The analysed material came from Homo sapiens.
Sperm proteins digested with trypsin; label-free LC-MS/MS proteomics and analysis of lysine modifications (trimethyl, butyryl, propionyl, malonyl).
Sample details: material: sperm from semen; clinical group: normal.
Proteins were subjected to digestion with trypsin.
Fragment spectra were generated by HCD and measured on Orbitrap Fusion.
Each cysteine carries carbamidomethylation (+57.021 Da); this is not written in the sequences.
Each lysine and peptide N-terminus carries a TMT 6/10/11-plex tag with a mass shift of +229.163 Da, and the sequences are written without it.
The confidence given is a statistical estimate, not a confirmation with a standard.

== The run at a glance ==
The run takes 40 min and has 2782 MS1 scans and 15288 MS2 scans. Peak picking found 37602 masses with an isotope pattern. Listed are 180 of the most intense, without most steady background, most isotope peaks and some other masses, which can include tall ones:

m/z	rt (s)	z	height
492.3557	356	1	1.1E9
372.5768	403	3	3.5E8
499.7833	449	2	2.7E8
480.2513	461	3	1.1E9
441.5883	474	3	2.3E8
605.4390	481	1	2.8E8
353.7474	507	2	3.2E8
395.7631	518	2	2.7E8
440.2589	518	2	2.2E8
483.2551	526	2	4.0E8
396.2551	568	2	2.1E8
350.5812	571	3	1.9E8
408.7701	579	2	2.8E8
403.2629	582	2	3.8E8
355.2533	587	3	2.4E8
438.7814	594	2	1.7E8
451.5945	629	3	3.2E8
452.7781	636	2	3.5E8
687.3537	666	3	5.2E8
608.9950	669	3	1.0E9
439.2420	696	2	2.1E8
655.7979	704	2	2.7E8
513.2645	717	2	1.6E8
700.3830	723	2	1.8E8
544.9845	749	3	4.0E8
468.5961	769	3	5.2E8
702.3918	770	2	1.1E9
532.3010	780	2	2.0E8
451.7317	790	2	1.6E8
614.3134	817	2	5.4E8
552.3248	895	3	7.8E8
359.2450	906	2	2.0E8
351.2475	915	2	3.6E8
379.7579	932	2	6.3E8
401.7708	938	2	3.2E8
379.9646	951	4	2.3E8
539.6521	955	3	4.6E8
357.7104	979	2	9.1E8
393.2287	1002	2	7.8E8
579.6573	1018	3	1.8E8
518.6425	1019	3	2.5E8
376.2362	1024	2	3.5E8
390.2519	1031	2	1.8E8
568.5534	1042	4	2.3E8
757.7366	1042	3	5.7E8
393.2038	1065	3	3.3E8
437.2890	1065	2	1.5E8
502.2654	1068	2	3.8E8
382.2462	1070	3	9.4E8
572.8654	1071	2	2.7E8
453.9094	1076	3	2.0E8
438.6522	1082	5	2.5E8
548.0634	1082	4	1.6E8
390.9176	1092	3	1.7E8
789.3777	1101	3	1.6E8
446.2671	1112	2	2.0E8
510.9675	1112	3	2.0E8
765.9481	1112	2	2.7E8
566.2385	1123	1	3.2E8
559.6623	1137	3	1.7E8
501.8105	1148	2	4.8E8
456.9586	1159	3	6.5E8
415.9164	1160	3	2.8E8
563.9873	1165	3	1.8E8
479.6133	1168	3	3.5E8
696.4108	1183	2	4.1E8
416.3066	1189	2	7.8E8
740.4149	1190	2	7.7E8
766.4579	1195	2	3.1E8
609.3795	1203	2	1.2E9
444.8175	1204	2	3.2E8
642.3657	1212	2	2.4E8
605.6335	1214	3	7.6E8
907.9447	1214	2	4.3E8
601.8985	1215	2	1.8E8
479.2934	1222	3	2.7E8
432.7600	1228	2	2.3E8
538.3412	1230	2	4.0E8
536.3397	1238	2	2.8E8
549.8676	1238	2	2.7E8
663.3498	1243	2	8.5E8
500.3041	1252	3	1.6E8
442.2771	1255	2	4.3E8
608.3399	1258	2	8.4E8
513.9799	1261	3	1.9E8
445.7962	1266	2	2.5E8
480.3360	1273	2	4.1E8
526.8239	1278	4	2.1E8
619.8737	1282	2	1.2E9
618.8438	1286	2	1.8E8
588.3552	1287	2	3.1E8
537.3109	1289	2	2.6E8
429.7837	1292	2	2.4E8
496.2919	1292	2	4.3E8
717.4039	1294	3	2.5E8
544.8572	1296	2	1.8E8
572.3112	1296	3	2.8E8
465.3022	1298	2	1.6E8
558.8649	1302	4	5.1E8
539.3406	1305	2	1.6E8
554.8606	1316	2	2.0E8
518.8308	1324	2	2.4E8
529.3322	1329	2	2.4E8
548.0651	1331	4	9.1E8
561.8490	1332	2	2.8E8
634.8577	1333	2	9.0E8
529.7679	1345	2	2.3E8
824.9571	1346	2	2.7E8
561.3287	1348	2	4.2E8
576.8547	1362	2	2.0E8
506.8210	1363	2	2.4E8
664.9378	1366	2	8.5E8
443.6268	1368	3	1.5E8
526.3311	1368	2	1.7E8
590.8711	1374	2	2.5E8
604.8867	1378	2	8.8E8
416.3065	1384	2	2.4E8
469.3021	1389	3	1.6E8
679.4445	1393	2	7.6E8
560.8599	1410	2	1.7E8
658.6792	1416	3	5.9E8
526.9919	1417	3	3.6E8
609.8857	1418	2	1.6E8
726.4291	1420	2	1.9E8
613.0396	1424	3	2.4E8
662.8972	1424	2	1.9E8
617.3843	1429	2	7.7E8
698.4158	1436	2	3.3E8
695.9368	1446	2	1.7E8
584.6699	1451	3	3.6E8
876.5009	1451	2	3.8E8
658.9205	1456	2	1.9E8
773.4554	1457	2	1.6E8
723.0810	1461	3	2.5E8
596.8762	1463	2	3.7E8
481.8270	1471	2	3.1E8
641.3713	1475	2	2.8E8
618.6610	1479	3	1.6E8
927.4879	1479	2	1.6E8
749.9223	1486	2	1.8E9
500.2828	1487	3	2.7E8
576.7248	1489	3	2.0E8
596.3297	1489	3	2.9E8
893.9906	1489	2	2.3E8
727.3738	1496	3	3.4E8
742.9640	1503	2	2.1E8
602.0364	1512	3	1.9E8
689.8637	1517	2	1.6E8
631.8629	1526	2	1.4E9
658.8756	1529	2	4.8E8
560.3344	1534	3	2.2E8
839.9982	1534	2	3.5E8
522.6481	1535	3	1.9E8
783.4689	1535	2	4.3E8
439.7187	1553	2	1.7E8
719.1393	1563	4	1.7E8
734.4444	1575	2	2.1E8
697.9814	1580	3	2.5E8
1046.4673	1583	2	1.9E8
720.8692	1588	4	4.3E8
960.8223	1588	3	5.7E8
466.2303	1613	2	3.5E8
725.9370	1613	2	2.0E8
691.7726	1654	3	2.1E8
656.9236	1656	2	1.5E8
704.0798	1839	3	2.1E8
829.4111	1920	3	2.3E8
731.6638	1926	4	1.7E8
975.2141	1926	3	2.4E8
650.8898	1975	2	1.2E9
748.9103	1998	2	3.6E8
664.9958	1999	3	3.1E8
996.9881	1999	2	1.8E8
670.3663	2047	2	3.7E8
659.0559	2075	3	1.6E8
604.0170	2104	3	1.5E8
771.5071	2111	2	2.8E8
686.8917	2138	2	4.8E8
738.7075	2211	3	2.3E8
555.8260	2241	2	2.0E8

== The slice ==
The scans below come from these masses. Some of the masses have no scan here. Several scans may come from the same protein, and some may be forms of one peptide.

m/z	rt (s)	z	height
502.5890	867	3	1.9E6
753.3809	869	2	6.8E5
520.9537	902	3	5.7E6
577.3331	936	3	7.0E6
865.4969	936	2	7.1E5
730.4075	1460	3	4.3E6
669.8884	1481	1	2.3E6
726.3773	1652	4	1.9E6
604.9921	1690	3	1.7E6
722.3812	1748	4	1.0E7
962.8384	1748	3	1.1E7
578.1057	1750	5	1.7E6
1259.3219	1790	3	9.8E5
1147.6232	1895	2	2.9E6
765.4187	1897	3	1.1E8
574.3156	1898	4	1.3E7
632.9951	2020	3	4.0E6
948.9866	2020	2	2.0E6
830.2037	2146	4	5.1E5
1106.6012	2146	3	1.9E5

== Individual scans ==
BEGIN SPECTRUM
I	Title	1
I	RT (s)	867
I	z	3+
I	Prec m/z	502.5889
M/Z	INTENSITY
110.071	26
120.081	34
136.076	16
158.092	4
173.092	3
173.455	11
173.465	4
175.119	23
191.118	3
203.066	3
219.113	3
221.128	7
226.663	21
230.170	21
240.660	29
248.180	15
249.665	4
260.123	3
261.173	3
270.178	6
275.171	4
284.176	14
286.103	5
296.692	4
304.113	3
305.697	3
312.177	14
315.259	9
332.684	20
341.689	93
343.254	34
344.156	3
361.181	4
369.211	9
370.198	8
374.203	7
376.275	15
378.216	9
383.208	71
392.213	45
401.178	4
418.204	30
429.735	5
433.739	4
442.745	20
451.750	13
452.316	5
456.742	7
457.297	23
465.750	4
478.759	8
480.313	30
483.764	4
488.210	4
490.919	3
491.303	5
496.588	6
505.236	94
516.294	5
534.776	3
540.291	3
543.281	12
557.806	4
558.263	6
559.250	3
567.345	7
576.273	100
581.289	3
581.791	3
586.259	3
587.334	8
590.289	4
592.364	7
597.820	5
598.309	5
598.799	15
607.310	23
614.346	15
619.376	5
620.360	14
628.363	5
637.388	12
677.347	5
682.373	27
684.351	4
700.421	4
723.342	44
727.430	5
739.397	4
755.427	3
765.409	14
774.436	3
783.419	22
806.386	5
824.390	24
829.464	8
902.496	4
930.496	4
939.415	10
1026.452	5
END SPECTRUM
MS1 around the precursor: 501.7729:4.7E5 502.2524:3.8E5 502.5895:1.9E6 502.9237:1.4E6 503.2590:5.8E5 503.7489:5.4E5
Candidates, best first: {"IHSDTFASGGER": "almost certain"}
Peak assignments:
110.071	immonium H
120.081	immonium F
158.092	y1-NH3
175.119	y1
191.118	int. FA-CO
203.066	int. SD
219.113	int. FA
230.170	intact tag
240.660	b2++
275.171	b3-H2O++
284.176	b3++
286.103	int. SDT-H2O
304.113	int. SDT
315.259	a1
332.684	b4-H2O++
341.689	b4++
343.254	b1
344.156	y3-NH3
361.181	y3
383.208	b5-H2O++
392.213	b5++
401.178	y4-NH3
418.204	y4
452.316	a2
456.742	b6-H2O++
465.750	b6++
480.313	b2
488.210	y5-NH3
496.588	prec-H2O+++
505.236	y5
558.263	y6-H2O
559.250	y6-NH3
567.345	b3
576.273	y6
682.373	b4
723.342	y7
755.427	a5
765.409	b5-H2O
783.419	b5
806.386	y8-H2O
824.390	y8
902.496	a6
930.496	b6
939.415	y9
1026.452	y10

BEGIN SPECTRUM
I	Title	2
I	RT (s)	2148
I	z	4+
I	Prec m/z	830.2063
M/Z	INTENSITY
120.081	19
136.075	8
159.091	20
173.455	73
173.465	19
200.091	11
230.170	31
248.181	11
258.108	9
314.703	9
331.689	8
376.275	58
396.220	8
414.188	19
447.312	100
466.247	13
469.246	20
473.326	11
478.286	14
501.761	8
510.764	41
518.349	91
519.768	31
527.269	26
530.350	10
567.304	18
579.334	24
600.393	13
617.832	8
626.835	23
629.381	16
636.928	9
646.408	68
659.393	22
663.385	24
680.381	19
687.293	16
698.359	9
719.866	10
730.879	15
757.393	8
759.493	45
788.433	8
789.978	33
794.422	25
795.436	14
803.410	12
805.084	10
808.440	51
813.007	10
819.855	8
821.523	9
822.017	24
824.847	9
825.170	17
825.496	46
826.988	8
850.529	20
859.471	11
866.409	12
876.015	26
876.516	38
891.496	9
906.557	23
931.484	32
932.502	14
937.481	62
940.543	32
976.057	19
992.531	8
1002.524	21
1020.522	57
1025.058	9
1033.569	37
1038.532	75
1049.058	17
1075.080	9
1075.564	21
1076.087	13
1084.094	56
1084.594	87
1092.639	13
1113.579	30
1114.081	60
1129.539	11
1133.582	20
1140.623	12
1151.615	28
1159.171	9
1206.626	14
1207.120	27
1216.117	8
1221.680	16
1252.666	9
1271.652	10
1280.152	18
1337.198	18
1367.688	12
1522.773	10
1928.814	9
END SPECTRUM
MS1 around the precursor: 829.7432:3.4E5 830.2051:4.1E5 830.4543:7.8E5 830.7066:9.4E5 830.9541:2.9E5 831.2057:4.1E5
Candidates, best first: {"TFTTQETITN[Deamidated]AETAKEWFLQAAK": "almost certain"}
Peak assignments:
120.081	immonium F
159.091	immonium W
230.170	intact tag
258.108	int. QE
376.275	y1
447.312	y2
478.286	b2
518.349	y3
530.350	int. TAK
579.334	b3
629.381	y4-NH3
646.408	y4
659.393	int. ETAK
680.381	b4
759.493	y5
789.978	y9++
808.440	b5
825.496	y10++
876.015	y11++
876.516	y11++ 13C
906.557	y6
937.481	b6
940.543	y12++
976.057	y13++
1020.522	b7-H2O
1025.058	y14-NH3++
1033.569	y14++
1038.532	b7
1049.058	b15++
1075.080	y15-H2O++
1084.094	y15++
1084.594	y15++ 13C
1092.639	y7
1113.579	b16++
1114.081	b16++ 13C
1151.615	b8
1206.626	b17++
1207.120	b17++ 13C
1221.680	y8
1252.666	b9
1271.652	b18-NH3++
1280.152	b18++
1367.688	b10

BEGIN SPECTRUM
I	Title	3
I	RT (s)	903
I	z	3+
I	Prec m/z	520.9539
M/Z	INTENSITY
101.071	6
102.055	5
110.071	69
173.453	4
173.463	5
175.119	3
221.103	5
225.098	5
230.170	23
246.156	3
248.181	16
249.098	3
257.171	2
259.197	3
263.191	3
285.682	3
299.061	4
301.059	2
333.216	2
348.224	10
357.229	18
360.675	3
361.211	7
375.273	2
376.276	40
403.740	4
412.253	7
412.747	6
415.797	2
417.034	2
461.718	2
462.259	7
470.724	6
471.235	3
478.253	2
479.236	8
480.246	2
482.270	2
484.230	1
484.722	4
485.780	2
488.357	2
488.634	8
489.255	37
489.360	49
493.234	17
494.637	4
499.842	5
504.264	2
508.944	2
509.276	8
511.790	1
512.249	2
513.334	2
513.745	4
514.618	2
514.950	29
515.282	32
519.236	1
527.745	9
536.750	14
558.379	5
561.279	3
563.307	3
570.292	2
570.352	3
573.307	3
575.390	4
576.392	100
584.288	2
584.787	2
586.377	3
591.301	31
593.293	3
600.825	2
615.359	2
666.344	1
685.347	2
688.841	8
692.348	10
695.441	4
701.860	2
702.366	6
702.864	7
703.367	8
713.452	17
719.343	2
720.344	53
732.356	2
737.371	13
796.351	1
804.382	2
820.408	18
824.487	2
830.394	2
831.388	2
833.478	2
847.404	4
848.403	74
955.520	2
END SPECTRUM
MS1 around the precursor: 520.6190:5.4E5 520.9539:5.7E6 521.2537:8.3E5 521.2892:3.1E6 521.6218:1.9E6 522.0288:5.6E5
Candidates, best first: {"MTEEQHSLK": "almost certain"}
Peak assignments:
101.071	immonium Q
102.055	immonium E
110.071	immonium H
225.098	int. HS
230.170	intact tag
333.216	a1
348.224	y4-H2O++
357.229	y4++
361.211	b1
376.276	y1
412.253	y5-H2O++
412.747	y5-NH3++
462.259	b2
484.230	b6-H2O++
484.722	b6-NH3++
485.780	y6++
489.360	y2
493.234	b6++
514.950	prec-H2O+++
515.282	prec-NH3+++
527.745	b7-H2O++
536.750	b7++
558.379	y3-H2O
563.307	a3
576.392	y3
584.288	b8-H2O++
584.787	b8-H2O++ 13C
591.301	b3
593.293	b8++
600.825	y8++
692.348	a4
695.441	y4-H2O
713.452	y4
720.344	b4
820.408	a5
824.487	y5-NH3
830.394	b5-H2O
848.403	b5

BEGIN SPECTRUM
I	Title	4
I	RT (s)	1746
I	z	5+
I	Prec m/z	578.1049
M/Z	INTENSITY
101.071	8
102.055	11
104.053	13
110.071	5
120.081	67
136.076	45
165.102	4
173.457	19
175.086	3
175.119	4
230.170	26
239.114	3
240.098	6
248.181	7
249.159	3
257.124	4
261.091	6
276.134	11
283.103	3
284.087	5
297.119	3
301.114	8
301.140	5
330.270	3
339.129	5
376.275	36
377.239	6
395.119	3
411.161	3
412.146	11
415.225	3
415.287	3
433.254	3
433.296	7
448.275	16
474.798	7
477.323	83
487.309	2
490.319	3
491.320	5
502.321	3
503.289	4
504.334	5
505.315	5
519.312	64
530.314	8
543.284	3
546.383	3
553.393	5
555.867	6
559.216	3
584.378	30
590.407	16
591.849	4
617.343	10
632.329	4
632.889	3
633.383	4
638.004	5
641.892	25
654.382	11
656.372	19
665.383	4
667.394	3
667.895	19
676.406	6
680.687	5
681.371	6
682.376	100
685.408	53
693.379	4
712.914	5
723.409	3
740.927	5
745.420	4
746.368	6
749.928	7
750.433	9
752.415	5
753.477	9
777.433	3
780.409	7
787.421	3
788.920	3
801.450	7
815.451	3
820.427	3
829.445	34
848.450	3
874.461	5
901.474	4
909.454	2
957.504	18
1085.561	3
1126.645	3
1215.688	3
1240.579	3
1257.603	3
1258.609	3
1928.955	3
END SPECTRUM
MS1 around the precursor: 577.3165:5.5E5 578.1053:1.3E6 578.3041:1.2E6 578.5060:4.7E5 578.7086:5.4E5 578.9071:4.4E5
Candidates, best first: {"FAAYFQQGDMESN[Deamidated]GKYITK": "almost certain"}
Peak assignments:
101.071	immonium Q
102.055	immonium E
104.053	immonium M
120.081	immonium F
136.076	immonium Y
230.170	intact tag
257.124	int. QQ
261.091	int. ME
276.134	int. FQ
301.114	int. QGD
376.275	y1
377.239	b1
415.287	int. GK
448.275	b2
477.323	y2
491.320	a3
519.312	b3
530.314	int. N[Deamidated]GK
555.867	y5++
584.378	y6++
590.407	y3
617.343	int. SN[Deamidated]GK
632.889	y7-H2O++
633.383	y7-NH3++
641.892	y7++
654.382	a4
676.406	y8-H2O++
682.376	b4
685.408	y8++
693.379	int. N[Deamidated]GKY
740.927	y9-H2O++
749.928	y9++
750.433	y9++ 13C
753.477	y4
801.450	a5
815.451	y10++
829.445	b5
901.474	y12++
957.504	b6
1085.561	b7
1240.579	b9-NH3
1257.603	b9
1258.609	b9 13C

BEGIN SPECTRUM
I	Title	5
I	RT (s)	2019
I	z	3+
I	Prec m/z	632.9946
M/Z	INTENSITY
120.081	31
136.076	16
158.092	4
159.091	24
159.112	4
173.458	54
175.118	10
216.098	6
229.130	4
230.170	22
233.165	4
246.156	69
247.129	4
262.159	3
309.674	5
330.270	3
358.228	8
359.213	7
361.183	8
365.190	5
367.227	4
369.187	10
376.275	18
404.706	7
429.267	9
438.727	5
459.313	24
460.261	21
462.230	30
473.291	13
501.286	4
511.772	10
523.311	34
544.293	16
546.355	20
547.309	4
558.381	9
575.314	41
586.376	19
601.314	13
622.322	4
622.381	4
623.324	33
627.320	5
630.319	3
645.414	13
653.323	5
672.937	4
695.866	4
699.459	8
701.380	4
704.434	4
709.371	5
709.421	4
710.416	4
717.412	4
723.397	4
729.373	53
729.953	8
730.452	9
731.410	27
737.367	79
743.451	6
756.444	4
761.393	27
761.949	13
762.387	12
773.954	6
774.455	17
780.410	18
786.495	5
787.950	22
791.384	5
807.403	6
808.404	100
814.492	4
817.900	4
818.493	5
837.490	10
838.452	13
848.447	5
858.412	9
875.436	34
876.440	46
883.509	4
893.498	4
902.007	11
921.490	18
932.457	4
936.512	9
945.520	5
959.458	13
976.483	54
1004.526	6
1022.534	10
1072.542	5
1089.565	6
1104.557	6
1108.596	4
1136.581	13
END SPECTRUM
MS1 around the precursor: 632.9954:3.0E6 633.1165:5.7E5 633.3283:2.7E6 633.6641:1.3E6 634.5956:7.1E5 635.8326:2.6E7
Candidates, best first: {"ETYNALTNWLTDAR": "almost certain"}
Peak assignments:
136.076	immonium Y
158.092	y1-NH3
159.091	immonium W
175.118	y1
216.098	int. TN
229.130	y2-NH3
230.170	intact tag
246.156	y2
359.213	b1
361.183	y3
460.261	b2
462.230	y4
575.314	y5
623.324	b3
627.320	prec-NH3+++
709.371	a4
737.367	b4
761.393	y6
780.410	a5
791.384	b5-NH3
808.404	b5
858.412	y7-NH3
875.436	y7
893.498	a6
921.490	b6
959.458	y8-NH3
976.483	y8
1004.526	b7-H2O
1022.534	b7
1072.542	y9-NH3
1089.565	y9
1136.581	b8

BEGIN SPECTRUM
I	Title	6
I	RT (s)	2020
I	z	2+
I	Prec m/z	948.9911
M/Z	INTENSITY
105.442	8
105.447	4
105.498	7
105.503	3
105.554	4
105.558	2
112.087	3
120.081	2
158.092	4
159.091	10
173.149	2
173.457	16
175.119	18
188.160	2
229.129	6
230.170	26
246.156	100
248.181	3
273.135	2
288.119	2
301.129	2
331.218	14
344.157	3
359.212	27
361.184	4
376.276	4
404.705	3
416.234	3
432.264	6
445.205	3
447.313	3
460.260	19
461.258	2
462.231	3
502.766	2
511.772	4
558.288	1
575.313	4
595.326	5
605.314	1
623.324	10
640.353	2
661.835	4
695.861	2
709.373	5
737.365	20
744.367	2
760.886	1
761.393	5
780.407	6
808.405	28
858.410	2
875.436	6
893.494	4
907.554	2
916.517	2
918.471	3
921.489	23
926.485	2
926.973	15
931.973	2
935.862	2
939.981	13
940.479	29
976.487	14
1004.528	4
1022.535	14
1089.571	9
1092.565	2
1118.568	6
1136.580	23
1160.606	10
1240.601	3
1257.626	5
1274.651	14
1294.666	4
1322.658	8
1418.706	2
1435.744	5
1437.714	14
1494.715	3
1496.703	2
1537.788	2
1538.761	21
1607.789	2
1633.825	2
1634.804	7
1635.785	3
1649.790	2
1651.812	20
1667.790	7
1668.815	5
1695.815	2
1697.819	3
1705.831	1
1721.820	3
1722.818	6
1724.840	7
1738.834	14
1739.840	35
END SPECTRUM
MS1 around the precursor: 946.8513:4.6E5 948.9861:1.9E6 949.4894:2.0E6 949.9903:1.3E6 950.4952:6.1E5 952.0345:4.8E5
The same neutral mass as scan 5, in a different charge state and at about the same time. The peaks in common include that scan's y2, y3, y4, y5, y6, y7, y8 and y9.
Candidates, best first: {"ETYNALTNWLTDAR": "almost certain"}
Peak assignments:
112.087	immonium R-NH3
158.092	y1-NH3
159.091	immonium W
175.119	y1
229.129	y2-NH3
230.170	intact tag
246.156	y2
273.135	int. NW-CO
288.119	int. TDA
301.129	int. NW
331.218	a1
344.157	y3-NH3
359.212	b1
361.184	y3
432.264	a2
445.205	y4-NH3
460.260	b2
462.231	y4
558.288	y5-NH3
575.313	y5
595.326	a3
605.314	b3-H2O
623.324	b3
709.373	a4
737.365	b4
744.367	y6-NH3
760.886	y13-H2O++
761.393	y6
780.407	a5
808.405	b5
858.410	y7-NH3
875.436	y7
893.494	a6
921.489	b6
939.981	prec-H2O++
940.479	prec-NH3++
976.487	y8
1004.528	b7-H2O
1022.535	b7
1089.571	y9
1118.568	b8-H2O
1136.580	b8
1160.606	y10
1257.626	y11-NH3
1274.651	y11
1294.666	a9
1322.658	b9
1418.706	b10-NH3
1435.744	b10
1437.714	y12
1538.761	y13
1634.804	b12-NH3
1651.812	b12
1705.831	b13-NH3

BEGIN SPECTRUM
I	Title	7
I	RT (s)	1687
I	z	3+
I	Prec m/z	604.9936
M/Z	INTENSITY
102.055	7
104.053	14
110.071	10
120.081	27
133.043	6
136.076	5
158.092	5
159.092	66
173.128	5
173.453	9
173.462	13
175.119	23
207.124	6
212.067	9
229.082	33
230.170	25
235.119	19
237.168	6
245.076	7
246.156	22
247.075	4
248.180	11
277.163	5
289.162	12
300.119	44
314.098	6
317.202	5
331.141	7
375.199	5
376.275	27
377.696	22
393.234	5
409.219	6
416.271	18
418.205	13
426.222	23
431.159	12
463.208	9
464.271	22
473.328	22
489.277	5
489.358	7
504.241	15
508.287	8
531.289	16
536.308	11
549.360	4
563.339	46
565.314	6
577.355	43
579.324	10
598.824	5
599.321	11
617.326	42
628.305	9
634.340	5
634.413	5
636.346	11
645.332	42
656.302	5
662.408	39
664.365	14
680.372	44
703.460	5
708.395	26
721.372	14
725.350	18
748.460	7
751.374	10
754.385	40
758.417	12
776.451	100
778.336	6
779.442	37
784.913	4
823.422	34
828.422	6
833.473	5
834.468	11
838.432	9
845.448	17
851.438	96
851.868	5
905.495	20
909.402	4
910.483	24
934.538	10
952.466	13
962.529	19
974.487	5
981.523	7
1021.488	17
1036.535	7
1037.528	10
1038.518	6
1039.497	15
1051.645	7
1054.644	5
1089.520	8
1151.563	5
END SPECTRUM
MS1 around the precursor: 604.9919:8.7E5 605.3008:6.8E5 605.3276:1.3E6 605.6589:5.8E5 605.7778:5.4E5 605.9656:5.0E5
Candidates, best first: {"SVFVNWPHLEEAR": "almost certain"}
Peak assignments:
102.055	immonium E
110.071	immonium H
120.081	immonium F
158.092	y1-NH3
159.092	immonium W
175.119	y1
230.170	intact tag
246.156	y2
317.202	b1
375.199	y3
377.696	y6++
416.271	b2
426.222	y7++
504.241	y4
563.339	b3
598.824	b8++
599.321	prec-NH3+++
617.326	y5
634.413	a4
662.408	b4
748.460	a5
754.385	y6
776.451	b5
851.438	y7
934.538	a6
962.529	b6
1151.563	y9

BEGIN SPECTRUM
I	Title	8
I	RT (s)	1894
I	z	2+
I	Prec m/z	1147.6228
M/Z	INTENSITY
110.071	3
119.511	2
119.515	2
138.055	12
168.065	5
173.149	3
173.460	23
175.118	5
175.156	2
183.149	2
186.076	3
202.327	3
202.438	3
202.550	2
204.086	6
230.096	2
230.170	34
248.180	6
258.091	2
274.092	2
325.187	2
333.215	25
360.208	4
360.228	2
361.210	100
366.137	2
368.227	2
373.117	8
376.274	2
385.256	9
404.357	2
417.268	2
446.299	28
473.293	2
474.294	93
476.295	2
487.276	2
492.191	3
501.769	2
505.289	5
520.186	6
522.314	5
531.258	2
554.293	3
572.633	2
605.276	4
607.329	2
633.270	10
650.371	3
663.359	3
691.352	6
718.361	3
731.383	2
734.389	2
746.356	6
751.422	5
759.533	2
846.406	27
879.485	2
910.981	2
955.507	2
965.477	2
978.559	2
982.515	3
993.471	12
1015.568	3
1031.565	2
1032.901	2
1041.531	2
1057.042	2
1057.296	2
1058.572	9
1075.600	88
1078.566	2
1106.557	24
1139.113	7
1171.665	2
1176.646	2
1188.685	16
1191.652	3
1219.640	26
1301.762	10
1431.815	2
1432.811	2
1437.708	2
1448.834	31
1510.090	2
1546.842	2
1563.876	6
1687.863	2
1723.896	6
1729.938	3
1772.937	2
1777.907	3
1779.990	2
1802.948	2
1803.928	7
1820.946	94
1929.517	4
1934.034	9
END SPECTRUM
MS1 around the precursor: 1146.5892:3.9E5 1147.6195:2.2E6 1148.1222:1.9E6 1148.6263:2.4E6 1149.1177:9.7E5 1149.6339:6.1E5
Candidates, best first: {"MIPCDFLIPVQTQHPIR": "almost certain"}
Peak assignments:
110.071	immonium H
175.118	y1
230.096	int. PC-CO
230.170	intact tag
258.091	int. PC
325.187	int. PVQ
333.215	a1
361.210	b1
368.227	y3-NH3
373.117	int. PCD
385.256	y3
446.299	a2
474.294	b2
505.289	y4-NH3
520.186	int. PCDF
522.314	y4
554.293	int. PVQTQ
633.270	int. PCDFL
650.371	y5
691.352	int. PVQTQH
731.383	b4
734.389	y6-NH3
746.356	int. PCDFLI
751.422	y6
846.406	b5
879.485	y7
910.981	y15++
965.477	a6
993.471	b6
1058.572	y9-NH3
1075.600	y9
1078.566	a7
1106.557	b7
1139.113	prec-NH3++
1171.665	y10-NH3
1188.685	y10
1191.652	a8
1219.640	b8
1301.762	y11
1431.815	y12-NH3
1432.811	y12-NH3 13C
1448.834	y12
1546.842	y13-NH3
1563.876	y13
1723.896	y14
1772.937	b13
1802.948	y15-H2O
1803.928	y15-NH3
1820.946	y15
1934.034	y16

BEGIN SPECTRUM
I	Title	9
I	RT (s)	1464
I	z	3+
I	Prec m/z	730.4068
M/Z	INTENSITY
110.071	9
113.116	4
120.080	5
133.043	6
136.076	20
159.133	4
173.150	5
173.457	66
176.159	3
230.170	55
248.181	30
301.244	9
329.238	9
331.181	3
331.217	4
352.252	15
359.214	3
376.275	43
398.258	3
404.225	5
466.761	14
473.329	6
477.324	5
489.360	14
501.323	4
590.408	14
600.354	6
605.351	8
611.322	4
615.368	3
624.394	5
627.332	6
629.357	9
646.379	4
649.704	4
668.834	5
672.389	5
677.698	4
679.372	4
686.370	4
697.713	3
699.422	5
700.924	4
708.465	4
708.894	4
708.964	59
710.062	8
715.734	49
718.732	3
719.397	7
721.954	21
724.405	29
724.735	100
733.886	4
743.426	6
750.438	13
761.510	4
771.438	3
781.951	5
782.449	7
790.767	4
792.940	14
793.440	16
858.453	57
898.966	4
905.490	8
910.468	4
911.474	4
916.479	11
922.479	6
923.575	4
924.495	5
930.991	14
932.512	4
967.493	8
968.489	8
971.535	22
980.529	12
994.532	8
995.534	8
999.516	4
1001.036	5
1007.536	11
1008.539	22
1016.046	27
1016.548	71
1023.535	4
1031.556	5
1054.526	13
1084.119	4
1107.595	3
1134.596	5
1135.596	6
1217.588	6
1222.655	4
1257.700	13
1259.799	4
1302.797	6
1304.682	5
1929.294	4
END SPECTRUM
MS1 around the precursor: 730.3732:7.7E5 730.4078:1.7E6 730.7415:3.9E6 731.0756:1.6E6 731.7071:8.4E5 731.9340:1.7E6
Candidates, best first: unknown

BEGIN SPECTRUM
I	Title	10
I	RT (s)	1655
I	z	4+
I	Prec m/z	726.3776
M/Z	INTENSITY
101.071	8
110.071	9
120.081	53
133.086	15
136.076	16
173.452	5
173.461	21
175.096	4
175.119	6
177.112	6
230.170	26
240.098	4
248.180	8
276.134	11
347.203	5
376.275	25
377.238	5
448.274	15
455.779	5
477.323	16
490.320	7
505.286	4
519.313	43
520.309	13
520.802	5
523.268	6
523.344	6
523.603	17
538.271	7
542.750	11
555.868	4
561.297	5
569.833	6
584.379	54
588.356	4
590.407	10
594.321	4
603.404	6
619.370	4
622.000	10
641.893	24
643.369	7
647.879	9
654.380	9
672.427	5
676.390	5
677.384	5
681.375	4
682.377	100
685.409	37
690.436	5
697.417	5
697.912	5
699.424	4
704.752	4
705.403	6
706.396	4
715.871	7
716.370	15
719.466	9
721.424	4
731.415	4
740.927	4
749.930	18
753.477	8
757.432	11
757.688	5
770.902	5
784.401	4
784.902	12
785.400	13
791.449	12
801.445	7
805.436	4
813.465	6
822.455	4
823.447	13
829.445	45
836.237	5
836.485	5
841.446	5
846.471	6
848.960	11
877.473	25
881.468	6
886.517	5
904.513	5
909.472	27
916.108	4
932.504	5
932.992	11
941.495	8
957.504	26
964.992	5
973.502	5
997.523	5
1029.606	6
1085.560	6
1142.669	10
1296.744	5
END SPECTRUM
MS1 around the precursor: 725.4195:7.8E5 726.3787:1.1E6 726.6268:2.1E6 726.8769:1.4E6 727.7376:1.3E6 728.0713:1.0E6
Against scan 4, the neutral mass is about 15.99 Da heavier. Shared peaks include scan 4's y2, y3, y4, y5++, y6++, y7++, y8++ and y9++. Moved by the same mass, divided by the ion's charge: that scan's y10++ to 823.447, y12++ to 909.472.
Candidates, best first: {"FAAYFQQGDM[Oxidation]ESN[Deamidated]GKYITK": "almost certain"}
Peak assignments:
101.071	immonium Q
120.081	immonium F
136.076	immonium Y
230.170	intact tag
276.134	int. FQ
376.275	y1
377.238	b1
448.274	b2
477.323	y2
519.313	b3
555.868	y5++
584.379	y6++
590.407	y3
641.893	y7++
654.380	a4
682.377	b4
685.409	y8++
740.927	y9-H2O++
749.930	y9++
753.477	y4
791.449	y10-CH4SO++
801.445	a5
823.447	y10++
829.445	b5
877.473	y12-CH4SO++
909.472	y12++
941.495	y13-CH4SO++
957.504	b6
964.992	y13-NH3++
973.502	y13++
1085.560	b7

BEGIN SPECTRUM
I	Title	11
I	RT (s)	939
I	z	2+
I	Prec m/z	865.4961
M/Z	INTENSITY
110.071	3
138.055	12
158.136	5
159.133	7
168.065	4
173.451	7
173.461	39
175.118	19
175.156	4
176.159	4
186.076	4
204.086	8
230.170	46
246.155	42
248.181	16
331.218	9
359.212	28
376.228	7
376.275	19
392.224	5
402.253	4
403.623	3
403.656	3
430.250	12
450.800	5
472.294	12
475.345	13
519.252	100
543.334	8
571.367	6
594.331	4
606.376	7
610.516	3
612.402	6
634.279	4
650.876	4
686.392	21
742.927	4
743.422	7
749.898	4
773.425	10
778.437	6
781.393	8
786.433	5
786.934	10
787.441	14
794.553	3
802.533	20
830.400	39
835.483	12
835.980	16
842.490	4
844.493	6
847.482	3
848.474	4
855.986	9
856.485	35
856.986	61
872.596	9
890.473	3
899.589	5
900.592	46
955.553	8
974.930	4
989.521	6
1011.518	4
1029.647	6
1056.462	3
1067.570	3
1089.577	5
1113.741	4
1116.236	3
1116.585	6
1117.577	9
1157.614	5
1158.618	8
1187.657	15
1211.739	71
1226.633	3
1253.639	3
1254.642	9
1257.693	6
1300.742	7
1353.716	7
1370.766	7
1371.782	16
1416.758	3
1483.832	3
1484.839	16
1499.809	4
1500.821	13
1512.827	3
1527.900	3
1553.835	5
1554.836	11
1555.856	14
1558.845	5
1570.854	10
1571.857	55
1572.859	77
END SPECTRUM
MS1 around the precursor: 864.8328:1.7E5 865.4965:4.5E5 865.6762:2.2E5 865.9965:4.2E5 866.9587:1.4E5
Candidates, best first: {"EALKPVDSGEAR": "almost certain"}
Peak assignments:
175.118	y1
230.170	intact tag
246.155	y2
331.218	a1
359.212	b1
402.253	a2
430.250	b2
519.252	y5
543.334	b3
594.331	y9++
606.376	b7++
634.279	y6
650.876	y10++
686.392	y11++
742.927	b10++
743.422	b10++ 13C
778.437	b11++
830.400	y8
856.485	prec-H2O++
856.986	prec-NH3++
872.596	a4
900.592	b4
1187.657	y9
1211.739	b7
1300.742	y10
1371.782	y11
1484.839	b10
1555.856	b11

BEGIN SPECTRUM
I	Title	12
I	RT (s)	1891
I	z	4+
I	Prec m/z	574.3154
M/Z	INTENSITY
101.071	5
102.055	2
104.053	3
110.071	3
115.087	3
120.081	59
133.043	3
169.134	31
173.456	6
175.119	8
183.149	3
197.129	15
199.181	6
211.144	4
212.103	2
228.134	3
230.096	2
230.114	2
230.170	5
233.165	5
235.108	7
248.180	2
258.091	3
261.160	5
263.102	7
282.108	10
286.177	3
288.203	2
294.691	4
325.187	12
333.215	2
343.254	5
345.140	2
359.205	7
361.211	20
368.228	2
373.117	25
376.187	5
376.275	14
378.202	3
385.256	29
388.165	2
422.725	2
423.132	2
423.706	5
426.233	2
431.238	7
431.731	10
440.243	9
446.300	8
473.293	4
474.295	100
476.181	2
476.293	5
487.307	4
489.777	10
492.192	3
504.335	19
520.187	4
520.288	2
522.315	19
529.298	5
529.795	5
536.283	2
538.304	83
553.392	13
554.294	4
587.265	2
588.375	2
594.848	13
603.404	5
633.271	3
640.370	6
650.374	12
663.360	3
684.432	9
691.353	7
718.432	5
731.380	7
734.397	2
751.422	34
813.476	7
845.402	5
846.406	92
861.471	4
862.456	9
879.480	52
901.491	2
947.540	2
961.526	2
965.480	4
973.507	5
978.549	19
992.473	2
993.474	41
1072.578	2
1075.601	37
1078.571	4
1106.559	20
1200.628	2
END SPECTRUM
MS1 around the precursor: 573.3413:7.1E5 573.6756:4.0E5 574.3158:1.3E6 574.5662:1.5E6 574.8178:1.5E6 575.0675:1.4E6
The same neutral mass as scan 8, at another charge and at about the same time. Shared peaks include scan 8's b7, y1, y3, y4, y5, y6, y7 and y9.
Candidates, best first: {"MIPCDFLIPVQTQHPIR": "almost certain"}
Peak assignments:
101.071	immonium Q
104.053	immonium M
110.071	immonium H
120.081	immonium F
133.043	immonium C(cam)
169.134	int. PV-CO
175.119	y1
183.149	int. IP-CO
197.129	int. PV
211.144	int. IP
212.103	int. QT-H2O
228.134	int. VQ
230.096	int. PC-CO
230.114	int. QT
230.170	intact tag
233.165	int. FL-CO
235.108	int. DF-CO
258.091	int. PC
261.160	int. FL
263.102	int. DF
288.203	y2
325.187	int. PVQ
333.215	a1
359.205	y9+++
361.211	b1
368.228	y3-NH3
373.117	int. PCD
376.187	int. DFL
385.256	y3
423.132	int. CDF
426.233	int. PVQT
431.238	y7-H2O++
431.731	y7-NH3++
440.243	y7++
446.300	a2
474.295	b2
489.777	y8++
520.187	int. PCDF
522.315	y4
529.298	y9-H2O++
529.795	y9-NH3++
538.304	y9++
554.294	int. PVQTQ
594.848	y10++
633.271	int. PCDFL
650.374	y5
691.353	int. PVQTQH
731.380	b4
734.397	y6-NH3
751.422	y6
846.406	b5
861.471	y7-H2O
862.456	y14++
879.480	y7
961.526	y8-NH3
965.480	a6
978.549	y8
993.474	b6
1075.601	y9
1106.559	b7

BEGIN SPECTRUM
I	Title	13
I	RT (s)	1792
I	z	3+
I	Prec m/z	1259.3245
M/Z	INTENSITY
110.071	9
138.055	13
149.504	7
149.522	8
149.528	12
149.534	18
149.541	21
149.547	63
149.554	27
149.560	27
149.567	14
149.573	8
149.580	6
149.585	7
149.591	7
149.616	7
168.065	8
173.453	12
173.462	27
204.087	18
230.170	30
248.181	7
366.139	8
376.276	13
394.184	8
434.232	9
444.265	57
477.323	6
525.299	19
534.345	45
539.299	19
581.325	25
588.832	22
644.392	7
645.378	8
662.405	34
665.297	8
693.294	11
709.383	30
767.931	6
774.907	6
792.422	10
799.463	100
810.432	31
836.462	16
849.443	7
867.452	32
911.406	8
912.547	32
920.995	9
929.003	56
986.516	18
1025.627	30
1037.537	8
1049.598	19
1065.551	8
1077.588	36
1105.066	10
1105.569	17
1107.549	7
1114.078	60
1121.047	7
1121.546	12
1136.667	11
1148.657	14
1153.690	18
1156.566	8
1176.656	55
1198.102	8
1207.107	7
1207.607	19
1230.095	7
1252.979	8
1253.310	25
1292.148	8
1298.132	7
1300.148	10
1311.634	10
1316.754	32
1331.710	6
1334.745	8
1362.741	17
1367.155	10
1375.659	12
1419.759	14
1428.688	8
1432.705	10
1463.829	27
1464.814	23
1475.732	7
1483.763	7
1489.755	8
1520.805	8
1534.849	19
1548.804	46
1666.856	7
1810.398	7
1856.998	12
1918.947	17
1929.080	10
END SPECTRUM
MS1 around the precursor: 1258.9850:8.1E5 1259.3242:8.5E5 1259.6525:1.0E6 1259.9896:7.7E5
Candidates, best first: {"VDHQTGPIVWGEPGTN[Deamidated]GQHAFYQLIHQGTK at M+1": "highly likely"}
Peak assignments:
110.071	immonium H
230.170	intact tag
376.276	y1
394.184	int. GQHA
434.232	b6++
444.265	b2
477.323	y2
534.345	y3
539.299	b8++
581.325	b3
588.832	b9++
644.392	y4-H2O
645.378	y4-NH3
662.405	y4
709.383	b4
767.931	y11++
774.907	b12++
792.422	b5-H2O
799.463	y5
810.432	b5
836.462	y12++
849.443	b6-H2O
867.452	b6
912.547	y6
929.003	y14++
986.516	y15++
1025.627	y7
1049.598	a8
1065.551	y17++
1077.588	b8
1105.066	y18-H2O++
1105.569	y18-NH3++
1114.078	y18++
1121.047	b19++
1121.546	b19++ 13C
1136.667	y8-NH3
1148.657	a9
1153.690	y8
1156.566	b20++
1176.656	b9
1198.102	y20-H2O++
1207.107	y20++
1207.607	y20++ 13C
1230.095	b21++
1252.979	prec-H2O+++
1253.310	prec-NH3+++
1300.148	y21++
1311.634	b22++
1316.754	y9
1334.745	a10
1362.741	b10
1367.155	b23-NH3++
1375.659	b23++
1419.759	b11
1463.829	y10
1520.805	a12
1534.849	y11
1548.804	b12
1856.998	y14
1918.947	b16

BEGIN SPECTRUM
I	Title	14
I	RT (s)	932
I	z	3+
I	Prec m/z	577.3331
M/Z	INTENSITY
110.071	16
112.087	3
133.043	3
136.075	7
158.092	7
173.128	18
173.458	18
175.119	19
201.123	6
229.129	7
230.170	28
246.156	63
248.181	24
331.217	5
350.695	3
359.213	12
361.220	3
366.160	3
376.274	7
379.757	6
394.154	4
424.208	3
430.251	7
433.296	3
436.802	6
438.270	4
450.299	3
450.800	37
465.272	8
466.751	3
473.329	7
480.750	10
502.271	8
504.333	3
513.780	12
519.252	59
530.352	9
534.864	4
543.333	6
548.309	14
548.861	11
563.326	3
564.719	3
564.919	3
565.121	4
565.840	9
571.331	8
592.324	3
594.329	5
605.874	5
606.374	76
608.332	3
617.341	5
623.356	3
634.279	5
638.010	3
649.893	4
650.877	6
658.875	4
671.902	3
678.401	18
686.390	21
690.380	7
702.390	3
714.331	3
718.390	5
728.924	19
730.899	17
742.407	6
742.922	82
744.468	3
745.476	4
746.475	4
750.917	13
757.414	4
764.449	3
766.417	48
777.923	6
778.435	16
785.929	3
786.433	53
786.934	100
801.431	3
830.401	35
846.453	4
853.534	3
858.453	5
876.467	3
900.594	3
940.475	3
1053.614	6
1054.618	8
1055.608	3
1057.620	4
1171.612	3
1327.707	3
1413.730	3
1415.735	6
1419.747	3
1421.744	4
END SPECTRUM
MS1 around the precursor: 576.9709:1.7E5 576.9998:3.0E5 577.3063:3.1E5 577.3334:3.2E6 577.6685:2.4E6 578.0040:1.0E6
Same neutral mass as scan 11, in a different charge state and at about the same time. The peaks in common include scan 11's y1, y2, y5, y6, y8, y9++, y10++ and y11++.
Candidates, best first: {"EALKPVDSGEAR": "almost certain"}
Peak assignments:
112.087	immonium R-NH3
158.092	y1-NH3
175.119	y1
229.129	y2-NH3
230.170	intact tag
246.156	y2
331.217	a1
359.213	b1
430.251	b2
450.800	b4++
519.252	y5
543.333	b3
548.861	b6++
571.331	prec-H2O+++
594.329	y9++
606.374	b7++
634.279	y6
649.893	b8++
650.877	y10++
678.401	b9++
686.390	y11++
742.922	b10++
778.435	b11++
830.401	y8
900.594	b4

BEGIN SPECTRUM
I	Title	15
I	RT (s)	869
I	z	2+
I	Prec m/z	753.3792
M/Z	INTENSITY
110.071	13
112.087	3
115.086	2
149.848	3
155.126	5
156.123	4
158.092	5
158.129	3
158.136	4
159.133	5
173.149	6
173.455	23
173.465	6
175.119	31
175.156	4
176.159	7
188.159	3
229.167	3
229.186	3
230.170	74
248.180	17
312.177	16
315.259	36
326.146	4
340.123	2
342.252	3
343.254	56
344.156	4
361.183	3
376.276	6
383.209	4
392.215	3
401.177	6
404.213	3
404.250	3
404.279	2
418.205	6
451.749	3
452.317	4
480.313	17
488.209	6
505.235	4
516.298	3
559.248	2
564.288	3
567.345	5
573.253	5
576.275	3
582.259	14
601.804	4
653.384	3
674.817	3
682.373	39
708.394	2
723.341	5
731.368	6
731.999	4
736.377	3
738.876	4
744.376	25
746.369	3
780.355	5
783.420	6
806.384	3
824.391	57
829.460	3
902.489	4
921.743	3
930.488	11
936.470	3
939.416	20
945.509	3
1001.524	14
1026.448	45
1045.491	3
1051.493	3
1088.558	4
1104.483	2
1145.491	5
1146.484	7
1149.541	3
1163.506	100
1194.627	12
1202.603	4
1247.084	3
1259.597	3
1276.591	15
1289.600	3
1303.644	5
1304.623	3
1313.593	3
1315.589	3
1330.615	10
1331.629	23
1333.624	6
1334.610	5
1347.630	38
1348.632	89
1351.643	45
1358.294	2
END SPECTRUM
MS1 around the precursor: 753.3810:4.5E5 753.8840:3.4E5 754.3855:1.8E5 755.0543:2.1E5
The same neutral mass as scan 1, in a different charge state and at about the same time. Shared peaks include that scan's y3, y4, y5, y6, y7, y8, y9 and y10.
Candidates, best first: {"IHSDTFASGGER": "almost certain"}
Peak assignments:
110.071	immonium H
112.087	immonium R-NH3
158.092	y1-NH3
175.119	y1
230.170	intact tag
315.259	a1
340.123	int. HSD
343.254	b1
344.156	y3-NH3
361.183	y3
401.177	y4-NH3
418.205	y4
452.317	a2
480.313	b2
488.209	y5-NH3
505.235	y5
559.248	y6-NH3
564.288	b9-H2O++
567.345	b3
573.253	y11-H2O++
576.275	y6
582.259	y11++
601.804	b10++
682.373	b4
723.341	y7
744.376	prec-H2O++
783.420	b5
806.384	y8-H2O
824.391	y8
902.489	a6
930.488	b6
939.416	y9
1001.524	b7
1026.448	y10
1088.558	b8
1145.491	y11-H2O
1146.484	y11-NH3
1163.506	y11
1202.603	b10

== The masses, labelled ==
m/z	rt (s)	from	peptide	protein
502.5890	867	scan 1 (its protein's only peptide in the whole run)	IHSDTFASGGER	TAB1 (rests on one peptide)
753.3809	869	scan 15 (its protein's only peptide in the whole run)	IHSDTFASGGER	TAB1 (rests on one peptide)
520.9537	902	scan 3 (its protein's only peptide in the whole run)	MTEEQHSLK	IFT74 (rests on one peptide)
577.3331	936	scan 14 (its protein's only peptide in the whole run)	EALKPVDSGEAR	ELP6 (rests on one peptide)
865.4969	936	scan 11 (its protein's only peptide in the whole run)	EALKPVDSGEAR	ELP6 (rests on one peptide)
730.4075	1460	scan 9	unassigned	-
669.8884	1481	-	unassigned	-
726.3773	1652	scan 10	FAAYFQQGDM[Oxidation]ESN[Deamidated]GKYITK	GPI
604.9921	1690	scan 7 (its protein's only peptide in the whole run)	SVFVNWPHLEEAR	XRN1 (rests on one peptide)
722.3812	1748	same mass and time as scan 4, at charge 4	FAAYFQQGDMESN[Deamidated]GKYITK	GPI
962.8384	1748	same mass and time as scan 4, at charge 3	FAAYFQQGDMESN[Deamidated]GKYITK	GPI
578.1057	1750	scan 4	FAAYFQQGDMESN[Deamidated]GKYITK	GPI
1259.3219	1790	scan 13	VDHQTGPIVWGEPGTN[Deamidated]GQHAFYQLIHQGTK at M+1	GPI
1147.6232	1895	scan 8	MIPCDFLIPVQTQHPIR	GPI
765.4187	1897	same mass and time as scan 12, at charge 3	MIPCDFLIPVQTQHPIR	GPI
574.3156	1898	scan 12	MIPCDFLIPVQTQHPIR	GPI
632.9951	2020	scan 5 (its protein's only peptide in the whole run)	ETYNALTNWLTDAR	RAB4A (rests on one peptide)
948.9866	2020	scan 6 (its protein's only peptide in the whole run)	ETYNALTNWLTDAR	RAB4A (rests on one peptide)
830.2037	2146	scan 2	TFTTQETITN[Deamidated]AETAKEWFLQAAK	GPI
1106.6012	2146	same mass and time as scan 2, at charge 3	TFTTQETITN[Deamidated]AETAKEWFLQAAK	GPI

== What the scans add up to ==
- Scans 2, 4, 8, 10, 12 and 13: 4 peptides of Glucose-6-phosphate isomerase (GPI, P06744). These scans cover residues 212-234, 348-366 and 371-417 of its 558 residues.